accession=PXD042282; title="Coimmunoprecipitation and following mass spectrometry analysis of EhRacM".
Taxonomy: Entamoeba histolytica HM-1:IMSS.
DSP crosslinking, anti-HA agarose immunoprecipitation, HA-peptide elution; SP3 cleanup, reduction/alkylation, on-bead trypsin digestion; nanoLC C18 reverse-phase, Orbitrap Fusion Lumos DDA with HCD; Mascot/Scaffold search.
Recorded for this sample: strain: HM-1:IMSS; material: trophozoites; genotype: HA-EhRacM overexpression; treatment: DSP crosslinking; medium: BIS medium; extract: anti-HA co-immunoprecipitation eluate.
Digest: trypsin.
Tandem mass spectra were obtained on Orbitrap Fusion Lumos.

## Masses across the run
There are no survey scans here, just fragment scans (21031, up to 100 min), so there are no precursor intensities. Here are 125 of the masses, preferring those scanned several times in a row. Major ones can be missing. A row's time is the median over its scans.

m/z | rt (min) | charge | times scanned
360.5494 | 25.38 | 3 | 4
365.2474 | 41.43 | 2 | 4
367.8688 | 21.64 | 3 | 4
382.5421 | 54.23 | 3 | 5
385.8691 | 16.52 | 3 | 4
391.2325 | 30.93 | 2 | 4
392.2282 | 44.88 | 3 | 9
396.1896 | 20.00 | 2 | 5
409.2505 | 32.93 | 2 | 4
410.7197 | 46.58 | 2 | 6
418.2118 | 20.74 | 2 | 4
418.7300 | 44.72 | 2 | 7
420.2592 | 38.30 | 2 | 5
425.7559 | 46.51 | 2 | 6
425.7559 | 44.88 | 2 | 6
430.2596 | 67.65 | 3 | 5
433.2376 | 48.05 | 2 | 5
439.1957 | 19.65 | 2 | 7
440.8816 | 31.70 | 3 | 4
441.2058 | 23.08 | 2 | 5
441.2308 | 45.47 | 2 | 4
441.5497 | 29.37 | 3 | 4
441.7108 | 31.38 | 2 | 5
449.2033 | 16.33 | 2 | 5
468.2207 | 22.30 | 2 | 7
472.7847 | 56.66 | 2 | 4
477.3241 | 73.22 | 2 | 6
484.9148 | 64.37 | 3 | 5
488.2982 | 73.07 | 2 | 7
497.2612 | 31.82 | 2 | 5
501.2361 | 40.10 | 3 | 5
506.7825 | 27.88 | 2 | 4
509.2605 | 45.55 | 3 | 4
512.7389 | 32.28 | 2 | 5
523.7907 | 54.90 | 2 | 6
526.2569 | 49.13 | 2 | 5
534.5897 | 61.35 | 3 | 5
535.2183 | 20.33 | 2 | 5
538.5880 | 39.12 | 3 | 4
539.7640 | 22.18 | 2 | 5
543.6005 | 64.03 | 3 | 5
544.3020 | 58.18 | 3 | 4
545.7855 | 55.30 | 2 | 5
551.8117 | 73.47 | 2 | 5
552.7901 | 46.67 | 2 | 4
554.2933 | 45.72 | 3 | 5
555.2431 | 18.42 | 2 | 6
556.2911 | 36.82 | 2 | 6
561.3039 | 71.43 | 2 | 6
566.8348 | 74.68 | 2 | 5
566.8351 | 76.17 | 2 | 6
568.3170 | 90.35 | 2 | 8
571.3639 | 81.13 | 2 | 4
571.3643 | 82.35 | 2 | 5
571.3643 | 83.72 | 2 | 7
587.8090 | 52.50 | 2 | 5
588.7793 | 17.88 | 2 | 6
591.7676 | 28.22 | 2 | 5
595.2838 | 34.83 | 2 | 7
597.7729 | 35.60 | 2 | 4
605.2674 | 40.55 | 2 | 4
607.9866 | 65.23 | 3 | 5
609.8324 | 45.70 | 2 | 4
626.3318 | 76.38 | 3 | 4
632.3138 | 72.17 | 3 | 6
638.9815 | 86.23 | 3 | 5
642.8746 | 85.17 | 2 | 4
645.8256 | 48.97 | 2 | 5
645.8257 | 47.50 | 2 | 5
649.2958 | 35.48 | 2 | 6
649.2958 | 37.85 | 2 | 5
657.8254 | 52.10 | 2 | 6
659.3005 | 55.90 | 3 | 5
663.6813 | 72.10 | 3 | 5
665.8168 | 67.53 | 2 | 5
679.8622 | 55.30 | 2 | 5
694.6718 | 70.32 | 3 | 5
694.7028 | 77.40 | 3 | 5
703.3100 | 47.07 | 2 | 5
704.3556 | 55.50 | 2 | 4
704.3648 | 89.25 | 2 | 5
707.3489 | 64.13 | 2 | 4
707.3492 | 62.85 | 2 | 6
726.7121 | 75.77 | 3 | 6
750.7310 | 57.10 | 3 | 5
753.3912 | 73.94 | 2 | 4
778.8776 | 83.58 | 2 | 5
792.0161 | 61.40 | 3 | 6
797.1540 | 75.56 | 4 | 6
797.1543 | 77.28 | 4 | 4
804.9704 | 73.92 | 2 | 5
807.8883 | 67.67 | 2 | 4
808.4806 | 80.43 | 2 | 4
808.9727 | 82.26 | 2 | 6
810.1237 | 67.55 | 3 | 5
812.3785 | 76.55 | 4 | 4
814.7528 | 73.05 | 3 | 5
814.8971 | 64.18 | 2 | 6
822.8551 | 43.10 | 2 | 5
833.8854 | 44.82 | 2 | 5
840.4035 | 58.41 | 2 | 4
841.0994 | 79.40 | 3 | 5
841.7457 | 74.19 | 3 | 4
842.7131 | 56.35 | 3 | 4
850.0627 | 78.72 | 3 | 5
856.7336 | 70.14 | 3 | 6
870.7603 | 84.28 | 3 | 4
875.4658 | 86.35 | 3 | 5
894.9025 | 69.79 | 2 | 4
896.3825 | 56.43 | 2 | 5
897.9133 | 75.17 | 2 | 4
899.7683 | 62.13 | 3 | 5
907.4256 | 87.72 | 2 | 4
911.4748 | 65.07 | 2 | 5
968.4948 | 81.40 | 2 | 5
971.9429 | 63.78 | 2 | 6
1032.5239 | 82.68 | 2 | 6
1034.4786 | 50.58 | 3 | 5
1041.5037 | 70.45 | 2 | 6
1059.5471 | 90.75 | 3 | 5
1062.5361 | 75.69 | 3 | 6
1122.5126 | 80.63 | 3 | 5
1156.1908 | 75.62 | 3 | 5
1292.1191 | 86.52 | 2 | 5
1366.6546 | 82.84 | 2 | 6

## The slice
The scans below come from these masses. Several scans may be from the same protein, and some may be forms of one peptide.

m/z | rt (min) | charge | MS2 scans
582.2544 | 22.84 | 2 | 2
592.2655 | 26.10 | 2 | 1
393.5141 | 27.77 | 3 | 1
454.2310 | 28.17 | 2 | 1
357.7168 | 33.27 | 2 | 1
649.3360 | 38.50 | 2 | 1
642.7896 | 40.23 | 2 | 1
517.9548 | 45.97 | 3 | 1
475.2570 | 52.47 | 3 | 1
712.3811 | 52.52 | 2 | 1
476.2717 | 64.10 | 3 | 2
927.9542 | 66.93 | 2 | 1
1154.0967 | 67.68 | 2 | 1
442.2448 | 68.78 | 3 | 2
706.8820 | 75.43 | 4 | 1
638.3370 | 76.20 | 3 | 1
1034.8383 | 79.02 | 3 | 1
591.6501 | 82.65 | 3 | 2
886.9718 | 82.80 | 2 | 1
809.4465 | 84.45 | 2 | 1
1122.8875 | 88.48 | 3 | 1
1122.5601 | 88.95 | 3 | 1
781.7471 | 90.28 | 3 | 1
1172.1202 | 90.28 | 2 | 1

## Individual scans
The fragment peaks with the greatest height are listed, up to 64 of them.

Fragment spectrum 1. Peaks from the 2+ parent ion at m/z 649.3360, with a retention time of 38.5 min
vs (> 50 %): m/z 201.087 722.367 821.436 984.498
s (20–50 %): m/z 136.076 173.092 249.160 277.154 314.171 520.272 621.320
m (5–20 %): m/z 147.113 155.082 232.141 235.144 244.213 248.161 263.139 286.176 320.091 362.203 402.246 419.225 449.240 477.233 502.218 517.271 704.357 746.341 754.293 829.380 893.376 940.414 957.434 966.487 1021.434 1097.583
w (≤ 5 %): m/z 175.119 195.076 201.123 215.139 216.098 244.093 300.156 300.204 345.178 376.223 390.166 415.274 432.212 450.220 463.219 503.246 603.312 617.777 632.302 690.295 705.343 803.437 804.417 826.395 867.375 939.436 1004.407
Fragment assignments:
mz,ion
147.113,y1
248.161,y2
362.203,y3
419.225,y4
520.272,y5
621.320,y6
722.367,y7
821.436,y8
984.498,y9
1097.583,y10
201.087,b2
314.171,b3
477.233,b4
345.178,y3-NH3
503.246,y5-NH3
603.312,y6-H2O
704.357,y7-H2O
705.343,y7-NH3
804.417,y8-NH3
966.487,y9-H2O
173.092,a2
286.176,a3
449.240,a4
201.123,internal VT
216.098,internal NT
235.144,internal YV-CO
263.139,internal YV
376.223,internal IYV
136.076,immonium Y
Top candidate: AEIYVTTTGNTK [almost certain]
Apparently also in the isolation window: YIQM[Oxidation]NDDGIGR [z=2] - y1 175.119, y2 232.141, b2 277.154, y4 402.246, y5 517.271, y6 632.302, y7 746.341, y8 893.376, y9 1021.434

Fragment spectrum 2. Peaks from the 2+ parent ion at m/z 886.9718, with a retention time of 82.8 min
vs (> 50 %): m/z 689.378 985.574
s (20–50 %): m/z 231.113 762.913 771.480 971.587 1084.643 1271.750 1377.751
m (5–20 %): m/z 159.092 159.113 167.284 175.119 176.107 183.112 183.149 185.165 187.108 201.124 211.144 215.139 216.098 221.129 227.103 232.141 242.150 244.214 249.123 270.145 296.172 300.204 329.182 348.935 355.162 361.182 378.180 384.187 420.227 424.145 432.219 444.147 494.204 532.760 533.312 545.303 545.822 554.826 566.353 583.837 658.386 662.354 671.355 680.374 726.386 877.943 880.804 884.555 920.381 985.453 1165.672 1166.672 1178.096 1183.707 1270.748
Fragment assignments:
mz,ion
175.119,y1
232.141,y2
361.182,y3
432.219,y4
545.303,y5
658.386,y6
771.480,y7
884.555,y8
971.587,y9
554.826,y10 2+
1165.672,y11
1377.751,y13
689.378,y13 2+
762.913,y14 2+
249.123,b2
671.355,b12 2+
545.822,y10-H2O 2+
680.374,y13-H2O 2+
231.113,b2-H2O
378.180,b3-H2O
662.354,b12-H2O 2+
221.129,a2
1166.672,y11 isotope
Top candidate: FTFPDGHSILLLAEGR [almost certain]
Apparently also in the isolation window: LSSSQSVVPLLELC[Carbamidomethyl]LK [z=2] - b2 201.124, y3 420.227, y4 533.312, y8 985.574, y9 1084.643, y10 1183.707, y11 1270.748

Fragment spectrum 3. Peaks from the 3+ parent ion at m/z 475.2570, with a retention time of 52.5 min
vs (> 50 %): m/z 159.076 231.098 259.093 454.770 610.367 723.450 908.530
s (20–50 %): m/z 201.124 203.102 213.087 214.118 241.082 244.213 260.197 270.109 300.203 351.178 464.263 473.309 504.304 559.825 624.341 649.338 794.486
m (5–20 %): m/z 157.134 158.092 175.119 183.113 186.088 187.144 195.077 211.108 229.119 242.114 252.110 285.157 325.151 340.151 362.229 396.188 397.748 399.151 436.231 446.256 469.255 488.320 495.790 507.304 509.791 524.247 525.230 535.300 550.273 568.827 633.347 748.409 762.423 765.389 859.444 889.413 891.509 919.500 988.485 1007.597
Fragment assignments:
mz,ion
260.197,y2
473.309,y4
610.367,y5
723.450,y6
362.229,y6 2+
794.486,y7
397.748,y7 2+
908.530,y8
454.770,y8 2+
1007.597,y9
504.304,y9 2+
568.827,y10 2+
633.347,y11 2+
159.076,b2
891.509,y8-NH3
446.256,y8-NH3 2+
495.790,y9-NH3 2+
559.825,y10-H2O 2+
624.341,y11-H2O 2+
270.109,b3-H2O
399.151,b4-H2O
524.247,b10-H2O 2+
469.255,parent-H2O 3+
158.092,internal NA-CO
186.088,internal NA
201.124,internal EV-CO
203.102,internal TE-CO
211.108,internal EV-H2O
213.087,internal TE-H2O
214.118,internal VN
229.119,internal EV
231.098,internal TE
241.082,internal EE-H2O
252.110,internal HN
259.093,internal EE
285.157,internal VNA
351.178,internal HNV
436.231,internal NALH
464.263,internal LHNV
Top candidate: GTEEVNALHNVLK [almost certain]

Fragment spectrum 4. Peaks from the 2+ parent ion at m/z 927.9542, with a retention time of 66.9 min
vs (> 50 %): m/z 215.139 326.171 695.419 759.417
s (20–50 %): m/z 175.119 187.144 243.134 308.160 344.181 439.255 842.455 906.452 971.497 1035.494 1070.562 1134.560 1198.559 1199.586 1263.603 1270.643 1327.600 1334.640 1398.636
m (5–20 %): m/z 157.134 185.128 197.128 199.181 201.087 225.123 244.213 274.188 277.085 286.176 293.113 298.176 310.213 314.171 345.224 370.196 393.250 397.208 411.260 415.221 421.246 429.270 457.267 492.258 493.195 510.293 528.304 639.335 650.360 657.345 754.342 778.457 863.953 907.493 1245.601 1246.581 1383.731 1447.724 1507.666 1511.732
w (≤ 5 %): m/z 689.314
Fragment assignments:
mz,ion
175.119,y1
274.188,y2
345.224,y3
492.258,y4
759.417,y7
906.452,y8
1035.494,y9
1198.559,y10
1327.600,y11
1398.636,y12
1511.732,y13
243.134,b2
344.181,b3
457.267,b4
528.304,b5
657.345,b6
695.419,y7-CH4SO
842.455,y8-CH4SO
971.497,y9-CH4SO
1134.560,y10-CH4SO
1263.603,y11-CH4SO
1334.640,y12-CH4SO
1447.724,y13-CH4SO
225.123,b2-H2O
326.171,b3-H2O
439.255,b4-H2O
510.293,b5-H2O
639.335,b6-H2O
215.139,a2
429.270,a4
157.134,internal LA-CO
185.128,internal LA
201.087,internal AE
277.085,internal EM[Oxidation]
286.176,internal TLA
293.113,internal EY
314.171,internal LAE
415.221,internal TLAE
493.195,internal AEYE
Top candidate: ELTLAEYEM[Oxidation]PGLM[Oxidation]AVR [almost certain]

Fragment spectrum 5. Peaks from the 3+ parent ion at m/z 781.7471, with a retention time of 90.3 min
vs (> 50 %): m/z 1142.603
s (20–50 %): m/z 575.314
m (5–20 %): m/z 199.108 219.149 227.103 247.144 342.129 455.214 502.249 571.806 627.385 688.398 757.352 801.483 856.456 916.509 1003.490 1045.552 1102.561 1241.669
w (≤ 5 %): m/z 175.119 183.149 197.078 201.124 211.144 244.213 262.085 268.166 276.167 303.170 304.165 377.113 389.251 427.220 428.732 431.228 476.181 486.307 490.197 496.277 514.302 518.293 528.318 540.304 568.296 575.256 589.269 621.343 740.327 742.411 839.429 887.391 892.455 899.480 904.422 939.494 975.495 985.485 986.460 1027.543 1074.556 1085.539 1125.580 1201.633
Fragment assignments:
mz,ion
175.119,y1
276.167,y2
389.251,y3
518.293,y4
575.314,y5
688.398,y6
801.483,y7
916.509,y8
1045.552,y9
1142.603,y10
571.806,y10 2+
1241.669,y11
621.343,y11 2+
247.144,b2
304.165,b3
514.302,b5
627.385,b6
742.411,b7
856.456,b8
1003.490,b9
1102.561,b10
1201.633,b11
899.480,y8-NH3
1027.543,y9-H2O
1125.580,y10-NH3
839.429,b8-NH3
939.494,b9-CH4SO
985.485,b9-H2O
986.460,b9-NH3
1085.539,b10-NH3
219.149,a2
486.307,a5
975.495,a9
183.149,internal PL-CO
199.108,internal PE-CO
211.144,internal PL
227.103,internal PE
262.085,internal NM[Oxidation]
268.166,internal GPL
342.129,internal PED
377.113,internal DNM[Oxidation]
455.214,internal PEDI
476.181,internal DNM[Oxidation]V
490.197,internal LDNM[Oxidation]
568.296,internal PEDIL
Top candidate: VFGPLLDNM[Oxidation]VVPEDILGELTR [almost certain]

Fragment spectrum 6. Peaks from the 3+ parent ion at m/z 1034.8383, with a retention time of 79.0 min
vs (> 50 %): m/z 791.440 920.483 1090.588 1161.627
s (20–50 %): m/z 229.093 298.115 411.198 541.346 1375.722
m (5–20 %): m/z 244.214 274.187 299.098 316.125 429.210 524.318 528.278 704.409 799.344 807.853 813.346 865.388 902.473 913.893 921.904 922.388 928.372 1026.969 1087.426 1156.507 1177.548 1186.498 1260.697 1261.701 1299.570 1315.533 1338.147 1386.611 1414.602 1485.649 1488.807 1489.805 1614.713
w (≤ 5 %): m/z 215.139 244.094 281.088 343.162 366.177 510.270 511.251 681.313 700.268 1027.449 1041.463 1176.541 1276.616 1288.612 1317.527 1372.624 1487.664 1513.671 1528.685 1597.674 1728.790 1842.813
Fragment assignments:
mz,ion
274.187,y2
541.346,y5
704.409,y6
791.440,y7
920.483,y8
1090.588,y10
1161.627,y11
1260.697,y12
1375.722,y13
1488.807,y14
229.093,b2
316.125,b3
429.210,b4
528.278,b5
1485.649,b13
807.853,b14 2+
1842.813,b16
921.904,b16 2+
524.318,y5-NH3
902.473,y8-H2O
298.115,b3-H2O
299.098,b3-NH3
411.198,b4-H2O
510.270,b5-H2O
511.251,b5-NH3
1597.674,b14-NH3
799.344,b14-NH3 2+
244.094,internal NE
343.162,internal DVAG
1261.701,y12 isotope
1489.805,y14 isotope
Top candidate: NNSIVC[Carbamidomethyl]NIGHFDNEIDVAGIESYPGIVR [almost certain]

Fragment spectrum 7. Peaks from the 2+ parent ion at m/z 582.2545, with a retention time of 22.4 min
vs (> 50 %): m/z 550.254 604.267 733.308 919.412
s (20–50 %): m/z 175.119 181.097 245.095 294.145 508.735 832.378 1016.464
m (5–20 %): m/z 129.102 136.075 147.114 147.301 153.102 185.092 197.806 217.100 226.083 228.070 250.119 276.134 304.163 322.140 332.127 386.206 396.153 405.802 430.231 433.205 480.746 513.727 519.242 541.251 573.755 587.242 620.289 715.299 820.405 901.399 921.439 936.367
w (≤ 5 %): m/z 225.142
Fragment assignments:
mz,ion
175.119,y1
304.163,y2
433.205,y3
604.267,y5
733.308,y6
832.378,y7
919.412,y8
1016.464,y9
508.735,y9 2+
245.095,b2
332.127,b3
587.242,y5-NH3
715.299,y6-H2O
901.399,y8-H2O
181.097,b2-CH4SO
217.100,a2
550.254,parent-CH4SO 2+
185.092,internal PS
Top candidate: M[Oxidation]PSVEGNEER [almost certain]

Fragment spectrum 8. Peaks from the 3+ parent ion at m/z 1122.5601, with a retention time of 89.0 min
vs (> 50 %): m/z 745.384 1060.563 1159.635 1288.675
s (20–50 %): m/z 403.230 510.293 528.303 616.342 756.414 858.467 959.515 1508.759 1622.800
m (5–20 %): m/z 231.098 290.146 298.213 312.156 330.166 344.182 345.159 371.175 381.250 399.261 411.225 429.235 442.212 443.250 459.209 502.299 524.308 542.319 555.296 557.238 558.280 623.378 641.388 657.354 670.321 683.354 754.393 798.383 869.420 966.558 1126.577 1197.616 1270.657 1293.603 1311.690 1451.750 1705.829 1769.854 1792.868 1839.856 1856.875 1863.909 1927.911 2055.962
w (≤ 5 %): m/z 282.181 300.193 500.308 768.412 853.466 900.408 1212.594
Fragment assignments:
mz,ion
290.146,y2
403.230,y3
502.299,y4
616.342,y5
745.384,y6
858.467,y7
959.515,y8
1060.563,y9
1159.635,y10
1288.675,y11
1451.750,y12
1508.759,y13
1622.800,y14
1856.875,y16
1927.911,y17
2055.962,y18
298.213,b3
399.261,b4
528.303,b5
641.388,b6
756.414,b7
853.466,b8
966.558,b9
1126.577,b10
1197.616,b11
1270.657,y11-H2O
1705.829,y15-CH4SO
1792.868,y16-CH4SO
1839.856,y16-NH3
1863.909,y17-CH4SO
381.250,b4-H2O
510.293,b5-H2O
623.378,b6-H2O
500.308,a5
231.098,internal TE
282.181,internal VVT-H2O
300.193,internal VVT
312.156,internal VTE-H2O
330.166,internal VTE
344.182,internal TEI
345.159,internal IC[Carbamidomethyl]A
371.175,internal PIC[Carbamidomethyl]
429.235,internal VVTE
442.212,internal PIC[Carbamidomethyl]A
443.250,internal VTEI
459.209,internal TEID
555.296,internal PIC[Carbamidomethyl]AL
683.354,internal PIC[Carbamidomethyl]ALQ
Top candidate: VVVTEIDPIC[Carbamidomethyl]ALQASM[Oxidation]NGYEVTTIENVLDR [almost certain]

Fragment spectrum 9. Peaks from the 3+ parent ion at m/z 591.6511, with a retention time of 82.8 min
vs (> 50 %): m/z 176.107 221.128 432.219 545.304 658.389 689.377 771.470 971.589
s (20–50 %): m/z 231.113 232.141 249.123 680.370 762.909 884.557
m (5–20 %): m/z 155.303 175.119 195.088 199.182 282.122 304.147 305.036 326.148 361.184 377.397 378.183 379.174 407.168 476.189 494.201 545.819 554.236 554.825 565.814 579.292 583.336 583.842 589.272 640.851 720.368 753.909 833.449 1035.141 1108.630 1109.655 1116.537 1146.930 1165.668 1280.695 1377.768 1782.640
The same neutral mass as scan 2, in a different charge state and at about the same time. Shared peaks include scan 2's y6, y7, y8, y9, y10 2+, y11, y13 2+ and y14 2+.
Fragment assignments:
mz,ion
175.119,y1
232.141,y2
361.184,y3
432.219,y4
545.304,y5
658.389,y6
771.470,y7
884.557,y8
971.589,y9
554.825,y10 2+
1165.668,y11
583.336,y11 2+
1280.695,y12
640.851,y12 2+
689.377,y13 2+
762.909,y14 2+
249.123,b2
545.819,y10-H2O 2+
680.370,y13-H2O 2+
753.909,y14-H2O 2+
231.113,b2-H2O
378.183,b3-H2O
221.128,a2
195.088,internal GH
282.122,internal GHS
407.168,internal PDGH
494.201,internal PDGHS
583.842,y11 2+ isotope
Top candidate: FTFPDGHSILLLAEGR [almost certain]

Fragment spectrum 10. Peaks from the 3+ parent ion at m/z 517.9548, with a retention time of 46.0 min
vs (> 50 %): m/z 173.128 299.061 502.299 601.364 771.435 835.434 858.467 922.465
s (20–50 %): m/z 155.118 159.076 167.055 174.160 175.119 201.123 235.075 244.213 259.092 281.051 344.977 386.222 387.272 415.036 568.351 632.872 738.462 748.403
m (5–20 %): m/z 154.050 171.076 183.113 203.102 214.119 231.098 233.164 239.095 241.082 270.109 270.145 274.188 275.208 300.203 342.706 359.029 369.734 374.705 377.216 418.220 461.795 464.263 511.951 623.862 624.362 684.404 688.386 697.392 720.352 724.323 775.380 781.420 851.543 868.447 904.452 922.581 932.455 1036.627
Against scan 3, the neutral mass is about 128.09 Da heavier. Recurring here: that scan's b2. Shifted by that mass, divided by the ion's charge: that scan's y5 to 738.462 (y6 here), y6 to 851.543 (y7 here), y7 to 922.581 (y8 here), y7 2+ to 461.795 (y8 2+ here), y8 to 1036.627 (y9 here).
Fragment assignments:
mz,ion
275.208,y2
738.462,y6
369.734,y6 2+
851.543,y7
922.581,y8
461.795,y8 2+
1036.627,y9
568.351,y10 2+
632.872,y11 2+
697.392,y12 2+
159.076,b2
623.862,y11-H2O 2+
624.362,y11-NH3 2+
688.386,y12-H2O 2+
270.109,b3-H2O
511.951,parent-H2O 3+
Top candidate: GTEEVNALHNVLKK [almost certain]
Apparently also in the isolation window: LSSM[Oxidation]VDLVR [z=2] - y1 175.119, b2 201.123, y2 274.188, y3 387.272, y4 502.299, y5 601.364, y6 748.403, y7 835.434, y8 922.465

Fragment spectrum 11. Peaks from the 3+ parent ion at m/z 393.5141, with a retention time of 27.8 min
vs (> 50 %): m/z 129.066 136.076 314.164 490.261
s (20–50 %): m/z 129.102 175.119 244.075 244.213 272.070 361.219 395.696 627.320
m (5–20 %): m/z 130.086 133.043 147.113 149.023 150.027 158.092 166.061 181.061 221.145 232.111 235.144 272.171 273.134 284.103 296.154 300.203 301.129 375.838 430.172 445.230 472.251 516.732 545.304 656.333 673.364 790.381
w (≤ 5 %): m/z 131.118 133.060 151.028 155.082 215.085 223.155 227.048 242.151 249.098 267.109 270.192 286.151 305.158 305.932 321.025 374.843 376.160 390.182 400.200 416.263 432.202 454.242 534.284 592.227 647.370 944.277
Fragment assignments:
mz,ion
175.119,y1
361.219,y3
490.261,y4
627.320,y5
314.164,y5 2+
790.381,y6
395.696,y6 2+
445.230,y7 2+
158.092,y1-NH3
472.251,y4-H2O
305.158,y5-H2O 2+
516.732,y8-NH3 2+
272.070,b2-H2O
249.098,internal HE-H2O
267.109,internal HE
273.134,internal YH-CO
301.129,internal YH
400.200,internal VYH
430.172,internal YHE
133.043,immonium C(cam)
136.076,immonium Y
Top candidate: EC[Carbamidomethyl]VYHESVR [almost certain]

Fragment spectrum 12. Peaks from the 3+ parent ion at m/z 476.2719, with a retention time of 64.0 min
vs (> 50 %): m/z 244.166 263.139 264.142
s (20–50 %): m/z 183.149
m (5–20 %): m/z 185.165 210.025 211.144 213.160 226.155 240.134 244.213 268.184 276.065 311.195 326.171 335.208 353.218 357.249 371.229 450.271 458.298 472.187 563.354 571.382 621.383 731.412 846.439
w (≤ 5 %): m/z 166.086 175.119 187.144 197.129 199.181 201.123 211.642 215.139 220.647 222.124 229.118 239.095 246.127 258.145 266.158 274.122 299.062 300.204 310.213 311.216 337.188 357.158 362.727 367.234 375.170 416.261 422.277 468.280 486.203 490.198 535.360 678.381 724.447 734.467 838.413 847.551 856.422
Fragment assignments:
mz,ion
244.166,y2
357.249,y3
458.298,y4
571.382,y5
731.412,y6
846.439,y7
258.145,b2
371.229,b3
468.280,b4
856.422,b7
226.155,y2-H2O
220.647,y4-H2O 2+
240.134,b2-H2O
353.218,b3-H2O
450.271,b4-H2O
563.354,b5-H2O
678.381,b6-H2O
838.413,b7-H2O
326.171,internal PID
357.158,internal C[Carbamidomethyl]IT-H2O
375.170,internal C[Carbamidomethyl]IT
486.203,internal PIDC[Carbamidomethyl]
490.198,internal DC[Carbamidomethyl]IT
Top candidate: EKLPIDC[Carbamidomethyl]ITLPK [almost certain]

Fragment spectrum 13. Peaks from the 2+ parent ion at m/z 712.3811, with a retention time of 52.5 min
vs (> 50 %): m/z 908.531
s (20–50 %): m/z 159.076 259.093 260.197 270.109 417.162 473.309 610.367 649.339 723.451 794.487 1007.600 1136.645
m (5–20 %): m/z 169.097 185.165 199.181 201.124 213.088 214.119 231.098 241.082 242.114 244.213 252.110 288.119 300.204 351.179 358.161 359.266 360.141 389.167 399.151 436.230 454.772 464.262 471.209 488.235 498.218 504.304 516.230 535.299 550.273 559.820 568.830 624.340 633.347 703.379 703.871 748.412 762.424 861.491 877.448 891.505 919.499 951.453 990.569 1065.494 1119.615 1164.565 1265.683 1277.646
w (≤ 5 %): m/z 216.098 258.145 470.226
Same neutral mass as scan 3, at another charge and at about the same time. Shared peaks include scan 3's y6, y7, y8, y8 2+, y9, y9 2+, y10 2+ and y11 2+.
Fragment assignments:
mz,ion
260.197,y2
359.266,y3
473.309,y4
610.367,y5
723.451,y6
794.487,y7
908.531,y8
454.772,y8 2+
1007.600,y9
504.304,y9 2+
1136.645,y10
568.830,y10 2+
1265.683,y11
633.347,y11 2+
159.076,b2
288.119,b3
417.162,b4
516.230,b5
951.453,b9
1065.494,b10
1164.565,b11
1277.646,b12
891.505,y8-NH3
990.569,y9-NH3
1119.615,y10-NH3
559.820,y10-H2O 2+
624.340,y11-H2O 2+
270.109,b3-H2O
399.151,b4-H2O
498.218,b5-H2O
389.167,a4
488.235,a5
703.379,parent-H2O 2+
703.871,parent-NH3 2+
213.088,internal TE-H2O
214.119,internal VN
231.098,internal TE
241.082,internal EE-H2O
252.110,internal HN
259.093,internal EE
351.179,internal HNV
358.161,internal EEV
360.141,internal TEE
436.230,internal NALH
464.262,internal LHNV
Top candidate: GTEEVNALHNVLK [almost certain]

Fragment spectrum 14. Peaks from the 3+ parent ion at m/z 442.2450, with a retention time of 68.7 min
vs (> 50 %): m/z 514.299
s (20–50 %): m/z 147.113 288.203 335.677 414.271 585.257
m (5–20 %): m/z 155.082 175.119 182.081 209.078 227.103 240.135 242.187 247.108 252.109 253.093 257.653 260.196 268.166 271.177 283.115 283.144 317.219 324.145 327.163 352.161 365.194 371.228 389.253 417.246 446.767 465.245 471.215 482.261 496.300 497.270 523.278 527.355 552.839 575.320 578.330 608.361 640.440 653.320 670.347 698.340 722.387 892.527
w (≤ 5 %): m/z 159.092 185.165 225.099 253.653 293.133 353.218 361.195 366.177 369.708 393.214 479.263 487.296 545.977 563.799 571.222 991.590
Fragment assignments:
mz,ion
175.119,y1
288.203,y2
417.246,y3
514.299,y4
257.653,y4 2+
471.215,b3
585.257,b4
293.133,b4 2+
698.340,b5
271.177,y2-NH3
497.270,y4-NH3
227.103,b3-H2O 2+
670.347,a5
365.194,internal HNI
159.092,immonium W
Top candidate: FWHNILPEIR [almost certain]
Apparently also in the isolation window: IKEYQIVDHLLPGLK [z=4] - y1 147.113, b2 242.187, y2 260.196, y3 317.219, b3 371.228, y4 414.271, y5 527.355, y6 640.440, y8 892.527, y9 991.590

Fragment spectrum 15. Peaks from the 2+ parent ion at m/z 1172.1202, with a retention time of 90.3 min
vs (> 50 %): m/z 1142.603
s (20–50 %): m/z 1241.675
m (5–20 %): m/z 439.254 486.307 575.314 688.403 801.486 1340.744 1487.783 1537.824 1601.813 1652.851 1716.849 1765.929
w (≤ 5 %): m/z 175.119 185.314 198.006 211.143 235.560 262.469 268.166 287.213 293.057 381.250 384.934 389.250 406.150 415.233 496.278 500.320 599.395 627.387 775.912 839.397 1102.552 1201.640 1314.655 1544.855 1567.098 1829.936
The same neutral mass as scan 5, in a different charge state and at about the same time. Shared peaks include scan 5's b11, y1, y3, y5, y6, y7, y10 and y11.
Fragment assignments:
mz,ion
175.119,y1
389.250,y3
575.314,y5
688.403,y6
801.486,y7
1142.603,y10
1241.675,y11
1340.744,y12
1487.783,y13
1601.813,y14
1716.849,y15
1829.936,y16
627.387,b6
1102.552,b10
1201.640,b11
1537.824,y14-CH4SO
1652.851,y15-CH4SO
1765.929,y16-CH4SO
599.395,a6
211.143,internal PL
268.166,internal GPL
381.250,internal GPLL
415.233,internal FGPL
439.254,internal PLLD
Top candidate: VFGPLLDNM[Oxidation]VVPEDILGELTR [almost certain]

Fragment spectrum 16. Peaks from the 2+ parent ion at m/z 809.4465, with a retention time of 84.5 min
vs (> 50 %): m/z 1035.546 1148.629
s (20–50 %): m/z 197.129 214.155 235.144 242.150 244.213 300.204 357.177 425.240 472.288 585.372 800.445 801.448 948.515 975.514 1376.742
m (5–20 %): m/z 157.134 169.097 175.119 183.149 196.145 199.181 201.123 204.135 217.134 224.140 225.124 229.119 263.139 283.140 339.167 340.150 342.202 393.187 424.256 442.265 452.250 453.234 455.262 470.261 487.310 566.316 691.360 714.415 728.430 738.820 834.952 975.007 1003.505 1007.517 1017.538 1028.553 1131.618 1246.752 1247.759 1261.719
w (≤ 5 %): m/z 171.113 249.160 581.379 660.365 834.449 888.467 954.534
Fragment assignments:
mz,ion
175.119,y1
472.288,y4
585.372,y5
714.415,y6
801.448,y7
948.515,y8
1035.546,y9
1148.629,y10
1261.719,y11
1376.742,y12
242.150,b2
357.177,b3
470.261,b4
455.262,y4-NH3
1017.538,y9-H2O
224.140,b2-H2O
225.124,b2-NH3
339.167,b3-H2O
340.150,b3-NH3
452.250,b4-H2O
453.234,b4-NH3
566.316,b5-NH3
214.155,a2
442.265,a4
800.445,parent-H2O 2+
201.123,internal LS
229.119,internal LD
342.202,internal LDI
Top candidate: QLDILSFSEIPISR [almost certain]

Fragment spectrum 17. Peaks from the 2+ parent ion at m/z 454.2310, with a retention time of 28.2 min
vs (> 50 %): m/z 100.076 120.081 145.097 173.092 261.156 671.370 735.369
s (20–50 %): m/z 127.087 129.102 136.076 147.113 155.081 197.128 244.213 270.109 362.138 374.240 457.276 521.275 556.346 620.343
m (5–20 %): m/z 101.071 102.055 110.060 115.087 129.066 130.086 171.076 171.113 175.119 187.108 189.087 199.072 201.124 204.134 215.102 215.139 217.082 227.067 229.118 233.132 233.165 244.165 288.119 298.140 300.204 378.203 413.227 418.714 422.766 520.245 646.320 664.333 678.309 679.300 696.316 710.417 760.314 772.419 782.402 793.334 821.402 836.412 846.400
Fragment assignments:
mz,ion
147.113,y1
204.134,y2
261.156,y3
374.240,y4
521.275,y5
620.343,y6
735.369,y7
836.412,y8
418.714,y8 2+
173.092,b2
288.119,b3
129.102,y1-H2O
130.086,y1-NH3
187.108,y2-NH3
457.276,y5-CH4SO
556.346,y6-CH4SO
671.370,y7-CH4SO
772.419,y8-CH4SO
155.081,b2-H2O
270.109,b3-H2O
145.097,a2
171.113,internal IG
189.087,internal TD-CO
199.072,internal TD-H2O
215.102,internal DV
217.082,internal TD
362.138,internal DVM[Oxidation]
Top candidate: ATDVM[Oxidation]IGGK [almost certain]

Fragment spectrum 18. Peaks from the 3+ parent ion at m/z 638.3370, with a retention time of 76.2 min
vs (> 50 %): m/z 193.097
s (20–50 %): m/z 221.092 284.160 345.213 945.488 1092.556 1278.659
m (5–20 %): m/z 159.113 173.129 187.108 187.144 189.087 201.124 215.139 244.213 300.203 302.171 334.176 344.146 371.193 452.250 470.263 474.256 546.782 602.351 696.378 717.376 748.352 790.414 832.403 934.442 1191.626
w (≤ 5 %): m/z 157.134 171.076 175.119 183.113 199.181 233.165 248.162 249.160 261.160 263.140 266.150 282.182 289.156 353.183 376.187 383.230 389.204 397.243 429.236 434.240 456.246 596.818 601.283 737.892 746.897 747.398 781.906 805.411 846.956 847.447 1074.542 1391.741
Fragment assignments:
mz,ion
248.162,y2
345.213,y3
474.256,y4
602.351,y5
717.376,y6
832.403,y7
945.488,y8
1092.556,y9
546.782,y9 2+
1191.626,y10
1278.659,y11
1391.741,y12
696.378,y12 2+
746.897,y13 2+
790.414,y14 2+
846.956,y15 2+
221.092,b2
334.176,b3
456.246,y4-H2O
1074.542,y9-H2O
737.892,y13-H2O 2+
781.906,y14-NH3 2+
193.097,a2
159.113,internal SV-CO
171.076,internal ST-H2O
173.129,internal LS-CO
183.113,internal LS-H2O
187.108,internal SV
187.144,internal TI-CO
189.087,internal ST
201.124,internal LS
215.139,internal TI
233.165,internal FL-CO
261.160,internal FL
284.160,internal LST-H2O
302.171,internal LST
344.146,internal LDD
376.187,internal FLD
389.204,internal STIS
747.398,y13 2+ isotope
Top candidate: GYLSTISVFLDDKEPTK [almost certain]

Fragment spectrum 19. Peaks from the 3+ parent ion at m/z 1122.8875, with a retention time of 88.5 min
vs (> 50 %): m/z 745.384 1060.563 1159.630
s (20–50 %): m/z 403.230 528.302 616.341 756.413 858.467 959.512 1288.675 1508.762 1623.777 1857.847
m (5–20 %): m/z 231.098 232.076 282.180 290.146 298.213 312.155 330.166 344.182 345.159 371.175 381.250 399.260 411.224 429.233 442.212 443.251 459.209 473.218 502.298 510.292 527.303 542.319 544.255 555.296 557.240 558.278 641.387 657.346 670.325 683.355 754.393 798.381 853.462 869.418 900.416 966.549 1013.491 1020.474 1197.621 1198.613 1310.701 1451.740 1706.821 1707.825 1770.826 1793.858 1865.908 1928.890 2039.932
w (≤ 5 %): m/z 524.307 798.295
Compared with scan 8, the neutral mass is about 0.98 Da heavier. Shared peaks include that scan's y6, y7, y8, y9, y10, y11, y12 and y13. Shifted by that mass: that scan's y14 to 1623.777, y16 to 1857.847, y17 to 1928.890.
Fragment assignments:
mz,ion
290.146,y2
403.230,y3
502.298,y4
616.341,y5
745.384,y6
858.467,y7
959.512,y8
1060.563,y9
1159.630,y10
1288.675,y11
1451.740,y12
1508.762,y13
1623.777,y14
1770.826,y15
1857.847,y16
1928.890,y17
298.213,b3
399.260,b4
528.302,b5
641.387,b6
756.413,b7
853.462,b8
966.549,b9
1197.621,b11
1310.701,b12
1706.821,y15-CH4SO
1793.858,y16-CH4SO
2039.932,y18-NH3
1020.474,y18-NH3 2+
381.250,b4-H2O
510.292,b5-H2O
231.098,internal TE
232.076,internal C[Carbamidomethyl]A
312.155,internal VTE-H2O
330.166,internal VTE
344.182,internal TEI
345.159,internal IC[Carbamidomethyl]A
371.175,internal PIC[Carbamidomethyl]
429.233,internal VVTE
442.212,internal PIC[Carbamidomethyl]A
443.251,internal VTEI
459.209,internal TEID
473.218,internal C[Carbamidomethyl]ALQ
555.296,internal PIC[Carbamidomethyl]AL
683.355,internal PIC[Carbamidomethyl]ALQ
1707.825,y15-CH4SO isotope
Top candidate: VVVTEIDPIC[Carbamidomethyl]ALQASM[Oxidation]N[Deamidated]GYEVTTIENVLDR [almost certain]

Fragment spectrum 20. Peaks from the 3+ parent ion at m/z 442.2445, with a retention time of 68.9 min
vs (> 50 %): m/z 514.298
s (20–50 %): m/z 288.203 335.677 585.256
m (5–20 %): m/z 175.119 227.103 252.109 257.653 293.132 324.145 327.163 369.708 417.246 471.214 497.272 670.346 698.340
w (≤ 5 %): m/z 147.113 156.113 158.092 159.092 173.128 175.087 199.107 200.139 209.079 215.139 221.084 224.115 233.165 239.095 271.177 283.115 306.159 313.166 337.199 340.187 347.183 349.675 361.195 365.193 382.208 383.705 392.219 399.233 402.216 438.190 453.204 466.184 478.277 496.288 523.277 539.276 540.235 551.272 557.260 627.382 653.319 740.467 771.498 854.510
Same precursor as scan 14 and at about the same time. Shared peaks include scan 14's b4, b4 2+, b5, y1, y2, y3, y4 and y4 2+.
Fragment assignments:
mz,ion
175.119,y1
288.203,y2
417.246,y3
514.298,y4
257.653,y4 2+
627.382,y5
740.467,y6
854.510,y7
496.288,y8 2+
471.214,b3
585.256,b4
293.132,b4 2+
698.340,b5
349.675,b5 2+
158.092,y1-NH3
271.177,y2-NH3
399.233,y3-H2O
497.272,y4-NH3
453.204,b3-H2O
227.103,b3-H2O 2+
306.159,a2
557.260,a4
670.346,a5
224.115,internal HN-CO
252.109,internal HN
324.145,internal WH
340.187,internal LPE
365.193,internal HNI
438.190,internal WHN
478.277,internal HNIL
551.272,internal WHNI
159.092,immonium W
Top candidate: FWHNILPEIR [almost certain]

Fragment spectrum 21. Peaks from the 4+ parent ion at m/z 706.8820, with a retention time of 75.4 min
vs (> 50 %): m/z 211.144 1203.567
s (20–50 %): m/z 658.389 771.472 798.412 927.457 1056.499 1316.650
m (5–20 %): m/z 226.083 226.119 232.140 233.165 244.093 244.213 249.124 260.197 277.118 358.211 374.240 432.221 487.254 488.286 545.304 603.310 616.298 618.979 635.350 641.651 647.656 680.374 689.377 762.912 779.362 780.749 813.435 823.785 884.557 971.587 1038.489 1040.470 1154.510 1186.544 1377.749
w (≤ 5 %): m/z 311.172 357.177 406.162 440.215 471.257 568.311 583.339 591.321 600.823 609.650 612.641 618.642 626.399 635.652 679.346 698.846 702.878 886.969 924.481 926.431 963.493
Compared with scan 9, this peptide measures about 1051.57 Da heavier. Shared peaks include that scan's y5, y6, y7, y8, y9, y11 2+, y13 2+ and y14 2+.
Fragment assignments:
mz,ion
232.140,y2
432.221,y4
545.304,y5
658.389,y6
771.472,y7
884.557,y8
971.587,y9
583.339,y11 2+
1377.749,y13
689.377,y13 2+
762.912,y14 2+
813.435,y15 2+
886.969,y16 2+
780.749,y21 3+
244.093,b2
357.177,b3
924.481,b8
927.457,b16 2+
618.642,b16 3+
647.656,b17 3+
680.374,y13-H2O 2+
226.083,b2-H2O
591.321,b10-H2O 2+
440.215,internal PQVD
471.257,internal QVDK
568.311,internal PQVDK
618.979,b16 3+ isotope
Top candidate: ENIKPQVDKFTFPDGHSILLLAEGR [almost certain]

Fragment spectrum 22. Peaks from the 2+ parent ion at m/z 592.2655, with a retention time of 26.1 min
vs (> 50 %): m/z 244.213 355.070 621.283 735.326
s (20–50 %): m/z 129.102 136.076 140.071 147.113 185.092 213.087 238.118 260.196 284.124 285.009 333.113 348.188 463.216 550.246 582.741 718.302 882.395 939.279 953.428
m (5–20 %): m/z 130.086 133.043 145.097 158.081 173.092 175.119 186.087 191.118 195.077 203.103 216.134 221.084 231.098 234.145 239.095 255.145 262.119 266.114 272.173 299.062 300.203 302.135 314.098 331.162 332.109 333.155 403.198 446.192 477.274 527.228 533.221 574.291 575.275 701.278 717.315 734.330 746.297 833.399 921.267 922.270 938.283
Fragment assignments:
mz,ion
147.113,y1
234.145,y2
348.188,y3
463.216,y4
550.246,y5
621.283,y6
735.326,y7
882.395,y8
953.428,y9
231.098,b2
302.135,b3
129.102,y1-H2O
130.086,y1-NH3
216.134,y2-H2O
331.162,y3-NH3
446.192,y4-NH3
533.221,y5-NH3
717.315,y7-H2O
718.302,y7-NH3
213.087,b2-H2O
284.124,b3-H2O
203.103,a2
145.097,internal TA-CO
173.092,internal TA
186.087,internal NA
262.119,internal FN
333.155,internal AFN
Top candidate: ETAFNASDNSK [almost certain]

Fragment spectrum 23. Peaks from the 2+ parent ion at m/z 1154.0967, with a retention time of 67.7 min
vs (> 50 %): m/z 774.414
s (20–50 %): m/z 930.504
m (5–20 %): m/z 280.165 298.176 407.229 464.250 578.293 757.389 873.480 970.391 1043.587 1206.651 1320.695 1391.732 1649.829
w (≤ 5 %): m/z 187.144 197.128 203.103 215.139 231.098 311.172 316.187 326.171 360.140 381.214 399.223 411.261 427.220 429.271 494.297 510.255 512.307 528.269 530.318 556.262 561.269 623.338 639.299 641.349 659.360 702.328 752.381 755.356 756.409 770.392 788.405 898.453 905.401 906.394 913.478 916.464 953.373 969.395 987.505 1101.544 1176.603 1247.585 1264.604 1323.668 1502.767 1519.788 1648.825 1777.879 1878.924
Fragment assignments:
mz,ion
407.229,y3
464.250,y4
578.293,y5
774.414,y7
873.480,y8
930.504,y9
1043.587,y10
1206.651,y11
1320.695,y12
1391.732,y13
1519.788,y14
1648.825,y15
1777.879,y16
1878.924,y17
215.139,b2
316.187,b3
429.271,b4
530.318,b5
659.360,b6
788.405,b7
916.464,b8
987.505,b9
1101.544,b10
1264.604,b11
561.269,y5-NH3
757.389,y7-NH3
913.478,y9-NH3
1502.767,y14-NH3
197.128,b2-H2O
298.176,b3-H2O
411.261,b4-H2O
512.307,b5-H2O
641.349,b6-H2O
770.392,b7-H2O
898.453,b8-H2O
1247.585,b11-NH3
187.144,a2
203.103,internal TT
231.098,internal TE
311.172,internal PVN
360.140,internal TEE
1649.829,y15 isotope
Top candidate: LTTLTEEQANYIGVPVNGPYK [almost certain]

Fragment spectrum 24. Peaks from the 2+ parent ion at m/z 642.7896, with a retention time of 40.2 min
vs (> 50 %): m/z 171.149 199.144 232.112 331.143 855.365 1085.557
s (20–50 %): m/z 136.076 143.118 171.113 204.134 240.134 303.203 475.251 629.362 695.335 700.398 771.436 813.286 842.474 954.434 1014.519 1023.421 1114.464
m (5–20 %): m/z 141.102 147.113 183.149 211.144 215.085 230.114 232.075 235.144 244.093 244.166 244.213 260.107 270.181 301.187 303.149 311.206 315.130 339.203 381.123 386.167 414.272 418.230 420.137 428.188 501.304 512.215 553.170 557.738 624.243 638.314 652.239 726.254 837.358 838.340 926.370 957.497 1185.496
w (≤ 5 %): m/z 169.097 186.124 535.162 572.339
Fragment assignments:
mz,ion
147.113,y1
204.134,y2
303.203,y3
418.230,y4
475.251,y5
638.314,y6
695.335,y7
855.365,y8
428.188,y8 2+
954.434,y9
1114.464,y10
557.738,y10 2+
1185.496,y11
171.113,b2
331.143,b3
186.124,y2-H2O
837.358,y8-H2O
838.340,y8-NH3
143.118,a2
303.149,a3
381.123,internal C[Carbamidomethyl]GY
420.137,internal C[Carbamidomethyl]VC[Carbamidomethyl]
136.076,immonium Y
Top candidate: VAC[Carbamidomethyl]VC[Carbamidomethyl]GYGDVGK [almost certain]
Apparently also in the isolation window: VVAGDAAAGASLGPK [z=2] - b2 199.144, y2 244.166, b3 270.181, y3 301.187, y4 414.272, y5 501.304, y6 572.339, y7 629.362, y8 700.398, y9 771.436, y10 842.474, y11 957.497, y12 1014.519, y13 1085.557

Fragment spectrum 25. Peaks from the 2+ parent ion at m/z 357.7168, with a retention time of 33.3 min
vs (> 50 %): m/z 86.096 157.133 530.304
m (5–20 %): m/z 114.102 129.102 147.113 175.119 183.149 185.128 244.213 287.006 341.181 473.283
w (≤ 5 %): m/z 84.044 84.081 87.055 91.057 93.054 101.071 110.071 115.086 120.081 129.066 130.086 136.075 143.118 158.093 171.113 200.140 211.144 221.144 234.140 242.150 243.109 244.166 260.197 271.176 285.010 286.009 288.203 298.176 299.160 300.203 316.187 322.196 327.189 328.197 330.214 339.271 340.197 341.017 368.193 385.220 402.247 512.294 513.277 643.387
Fragment assignments:
mz,ion
175.119,y1
288.203,y2
402.247,y3
473.283,y4
530.304,y5
643.387,y6
322.196,y6 2+
185.128,b2
242.150,b3
158.093,y1-NH3
271.176,y2-NH3
385.220,y3-NH3
513.277,y5-NH3
157.133,a2
101.071,internal GA-CO
129.066,internal GA
143.118,internal LG-CO
171.113,internal LG
243.109,internal GAN
86.096,immonium L/I
87.055,immonium N
Top candidate: ALGANLR [almost certain]

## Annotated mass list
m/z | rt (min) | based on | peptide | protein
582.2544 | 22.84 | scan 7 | M[Oxidation]PSVEGNEER | Rap/Ran GTPase-activating protein, putative (C4LSV3)
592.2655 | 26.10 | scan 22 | ETAFNASDNSK | Rap/Ran GTPase-activating protein, putative (C4LSV3)
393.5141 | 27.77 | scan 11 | EC[Carbamidomethyl]VYHESVR | Rap/Ran GTPase-activating protein, putative (C4LSV3)
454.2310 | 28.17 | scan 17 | ATDVM[Oxidation]IGGK | Adenosylhomocysteinase (C4LU18)
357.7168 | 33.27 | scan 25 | ALGANLR | Adenosylhomocysteinase (C4LU18)
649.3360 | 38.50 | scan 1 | AEIYVTTTGNTK | Adenosylhomocysteinase (C4LU18)
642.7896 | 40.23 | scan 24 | VAC[Carbamidomethyl]VC[Carbamidomethyl]GYGDVGK | Adenosylhomocysteinase (C4LU18)
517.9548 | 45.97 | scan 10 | GTEEVNALHNVLKK | Adenosylhomocysteinase (C4LU18)
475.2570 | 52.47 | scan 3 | GTEEVNALHNVLK | Adenosylhomocysteinase (C4LU18)
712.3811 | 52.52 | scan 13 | GTEEVNALHNVLK | Adenosylhomocysteinase (C4LU18)
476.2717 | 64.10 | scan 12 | EKLPIDC[Carbamidomethyl]ITLPK | Adenosylhomocysteinase (C4LU18)
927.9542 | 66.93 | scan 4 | ELTLAEYEM[Oxidation]PGLM[Oxidation]AVR | Adenosylhomocysteinase (C4LU18)
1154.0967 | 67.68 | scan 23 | LTTLTEEQANYIGVPVNGPYK | Adenosylhomocysteinase (C4LU18)
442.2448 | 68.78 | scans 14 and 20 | FWHNILPEIR | Adenosylhomocysteinase (C4LU18)
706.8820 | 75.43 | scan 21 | ENIKPQVDKFTFPDGHSILLLAEGR | Adenosylhomocysteinase (C4LU18)
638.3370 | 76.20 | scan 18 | GYLSTISVFLDDKEPTK | Rap/Ran GTPase-activating protein, putative (C4LSV3)
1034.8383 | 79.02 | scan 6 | NNSIVC[Carbamidomethyl]NIGHFDNEIDVAGIESYPGIVR | Adenosylhomocysteinase (C4LU18)
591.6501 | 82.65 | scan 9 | FTFPDGHSILLLAEGR | Adenosylhomocysteinase (C4LU18)
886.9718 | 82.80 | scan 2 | FTFPDGHSILLLAEGR | Adenosylhomocysteinase (C4LU18)
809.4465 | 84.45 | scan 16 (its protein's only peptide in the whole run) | QLDILSFSEIPISR | Zinc finger protein, putative (C4M1Z4) (rests on one peptide)
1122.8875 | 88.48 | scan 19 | VVVTEIDPIC[Carbamidomethyl]ALQASM[Oxidation]N[Deamidated]GYEVTTIENVLDR | Adenosylhomocysteinase (C4LU18)
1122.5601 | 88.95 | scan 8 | VVVTEIDPIC[Carbamidomethyl]ALQASM[Oxidation]NGYEVTTIENVLDR | Adenosylhomocysteinase (C4LU18)
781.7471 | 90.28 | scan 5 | VFGPLLDNM[Oxidation]VVPEDILGELTR | Rap/Ran GTPase-activating protein, putative (C4LSV3)
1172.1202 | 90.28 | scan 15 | VFGPLLDNM[Oxidation]VVPEDILGELTR | Rap/Ran GTPase-activating protein, putative (C4LSV3)

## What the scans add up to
- Scans 1, 2, 3, 4, 6, 8, 9, 10, 12, 13, 14, 17, 19, 20, 21, 23, 24 and 25: 14 peptides of Adenosylhomocysteinase (EHI_068250, C4LU18). These scans cover residues 20-35, 68-74, 156-169, 177-186, 241-261, 274-315, 327-379, 411-422 and 440-460 of its 466 residues.
- Scans 5, 7, 11, 15, 18 and 22: 5 peptides of Rap/Ran GTPase-activating protein, putative (EHI_152690, C4LSV3). These scans cover residues 1122-1140, 1200-1231 and 1264-1280 of its 1283 residues.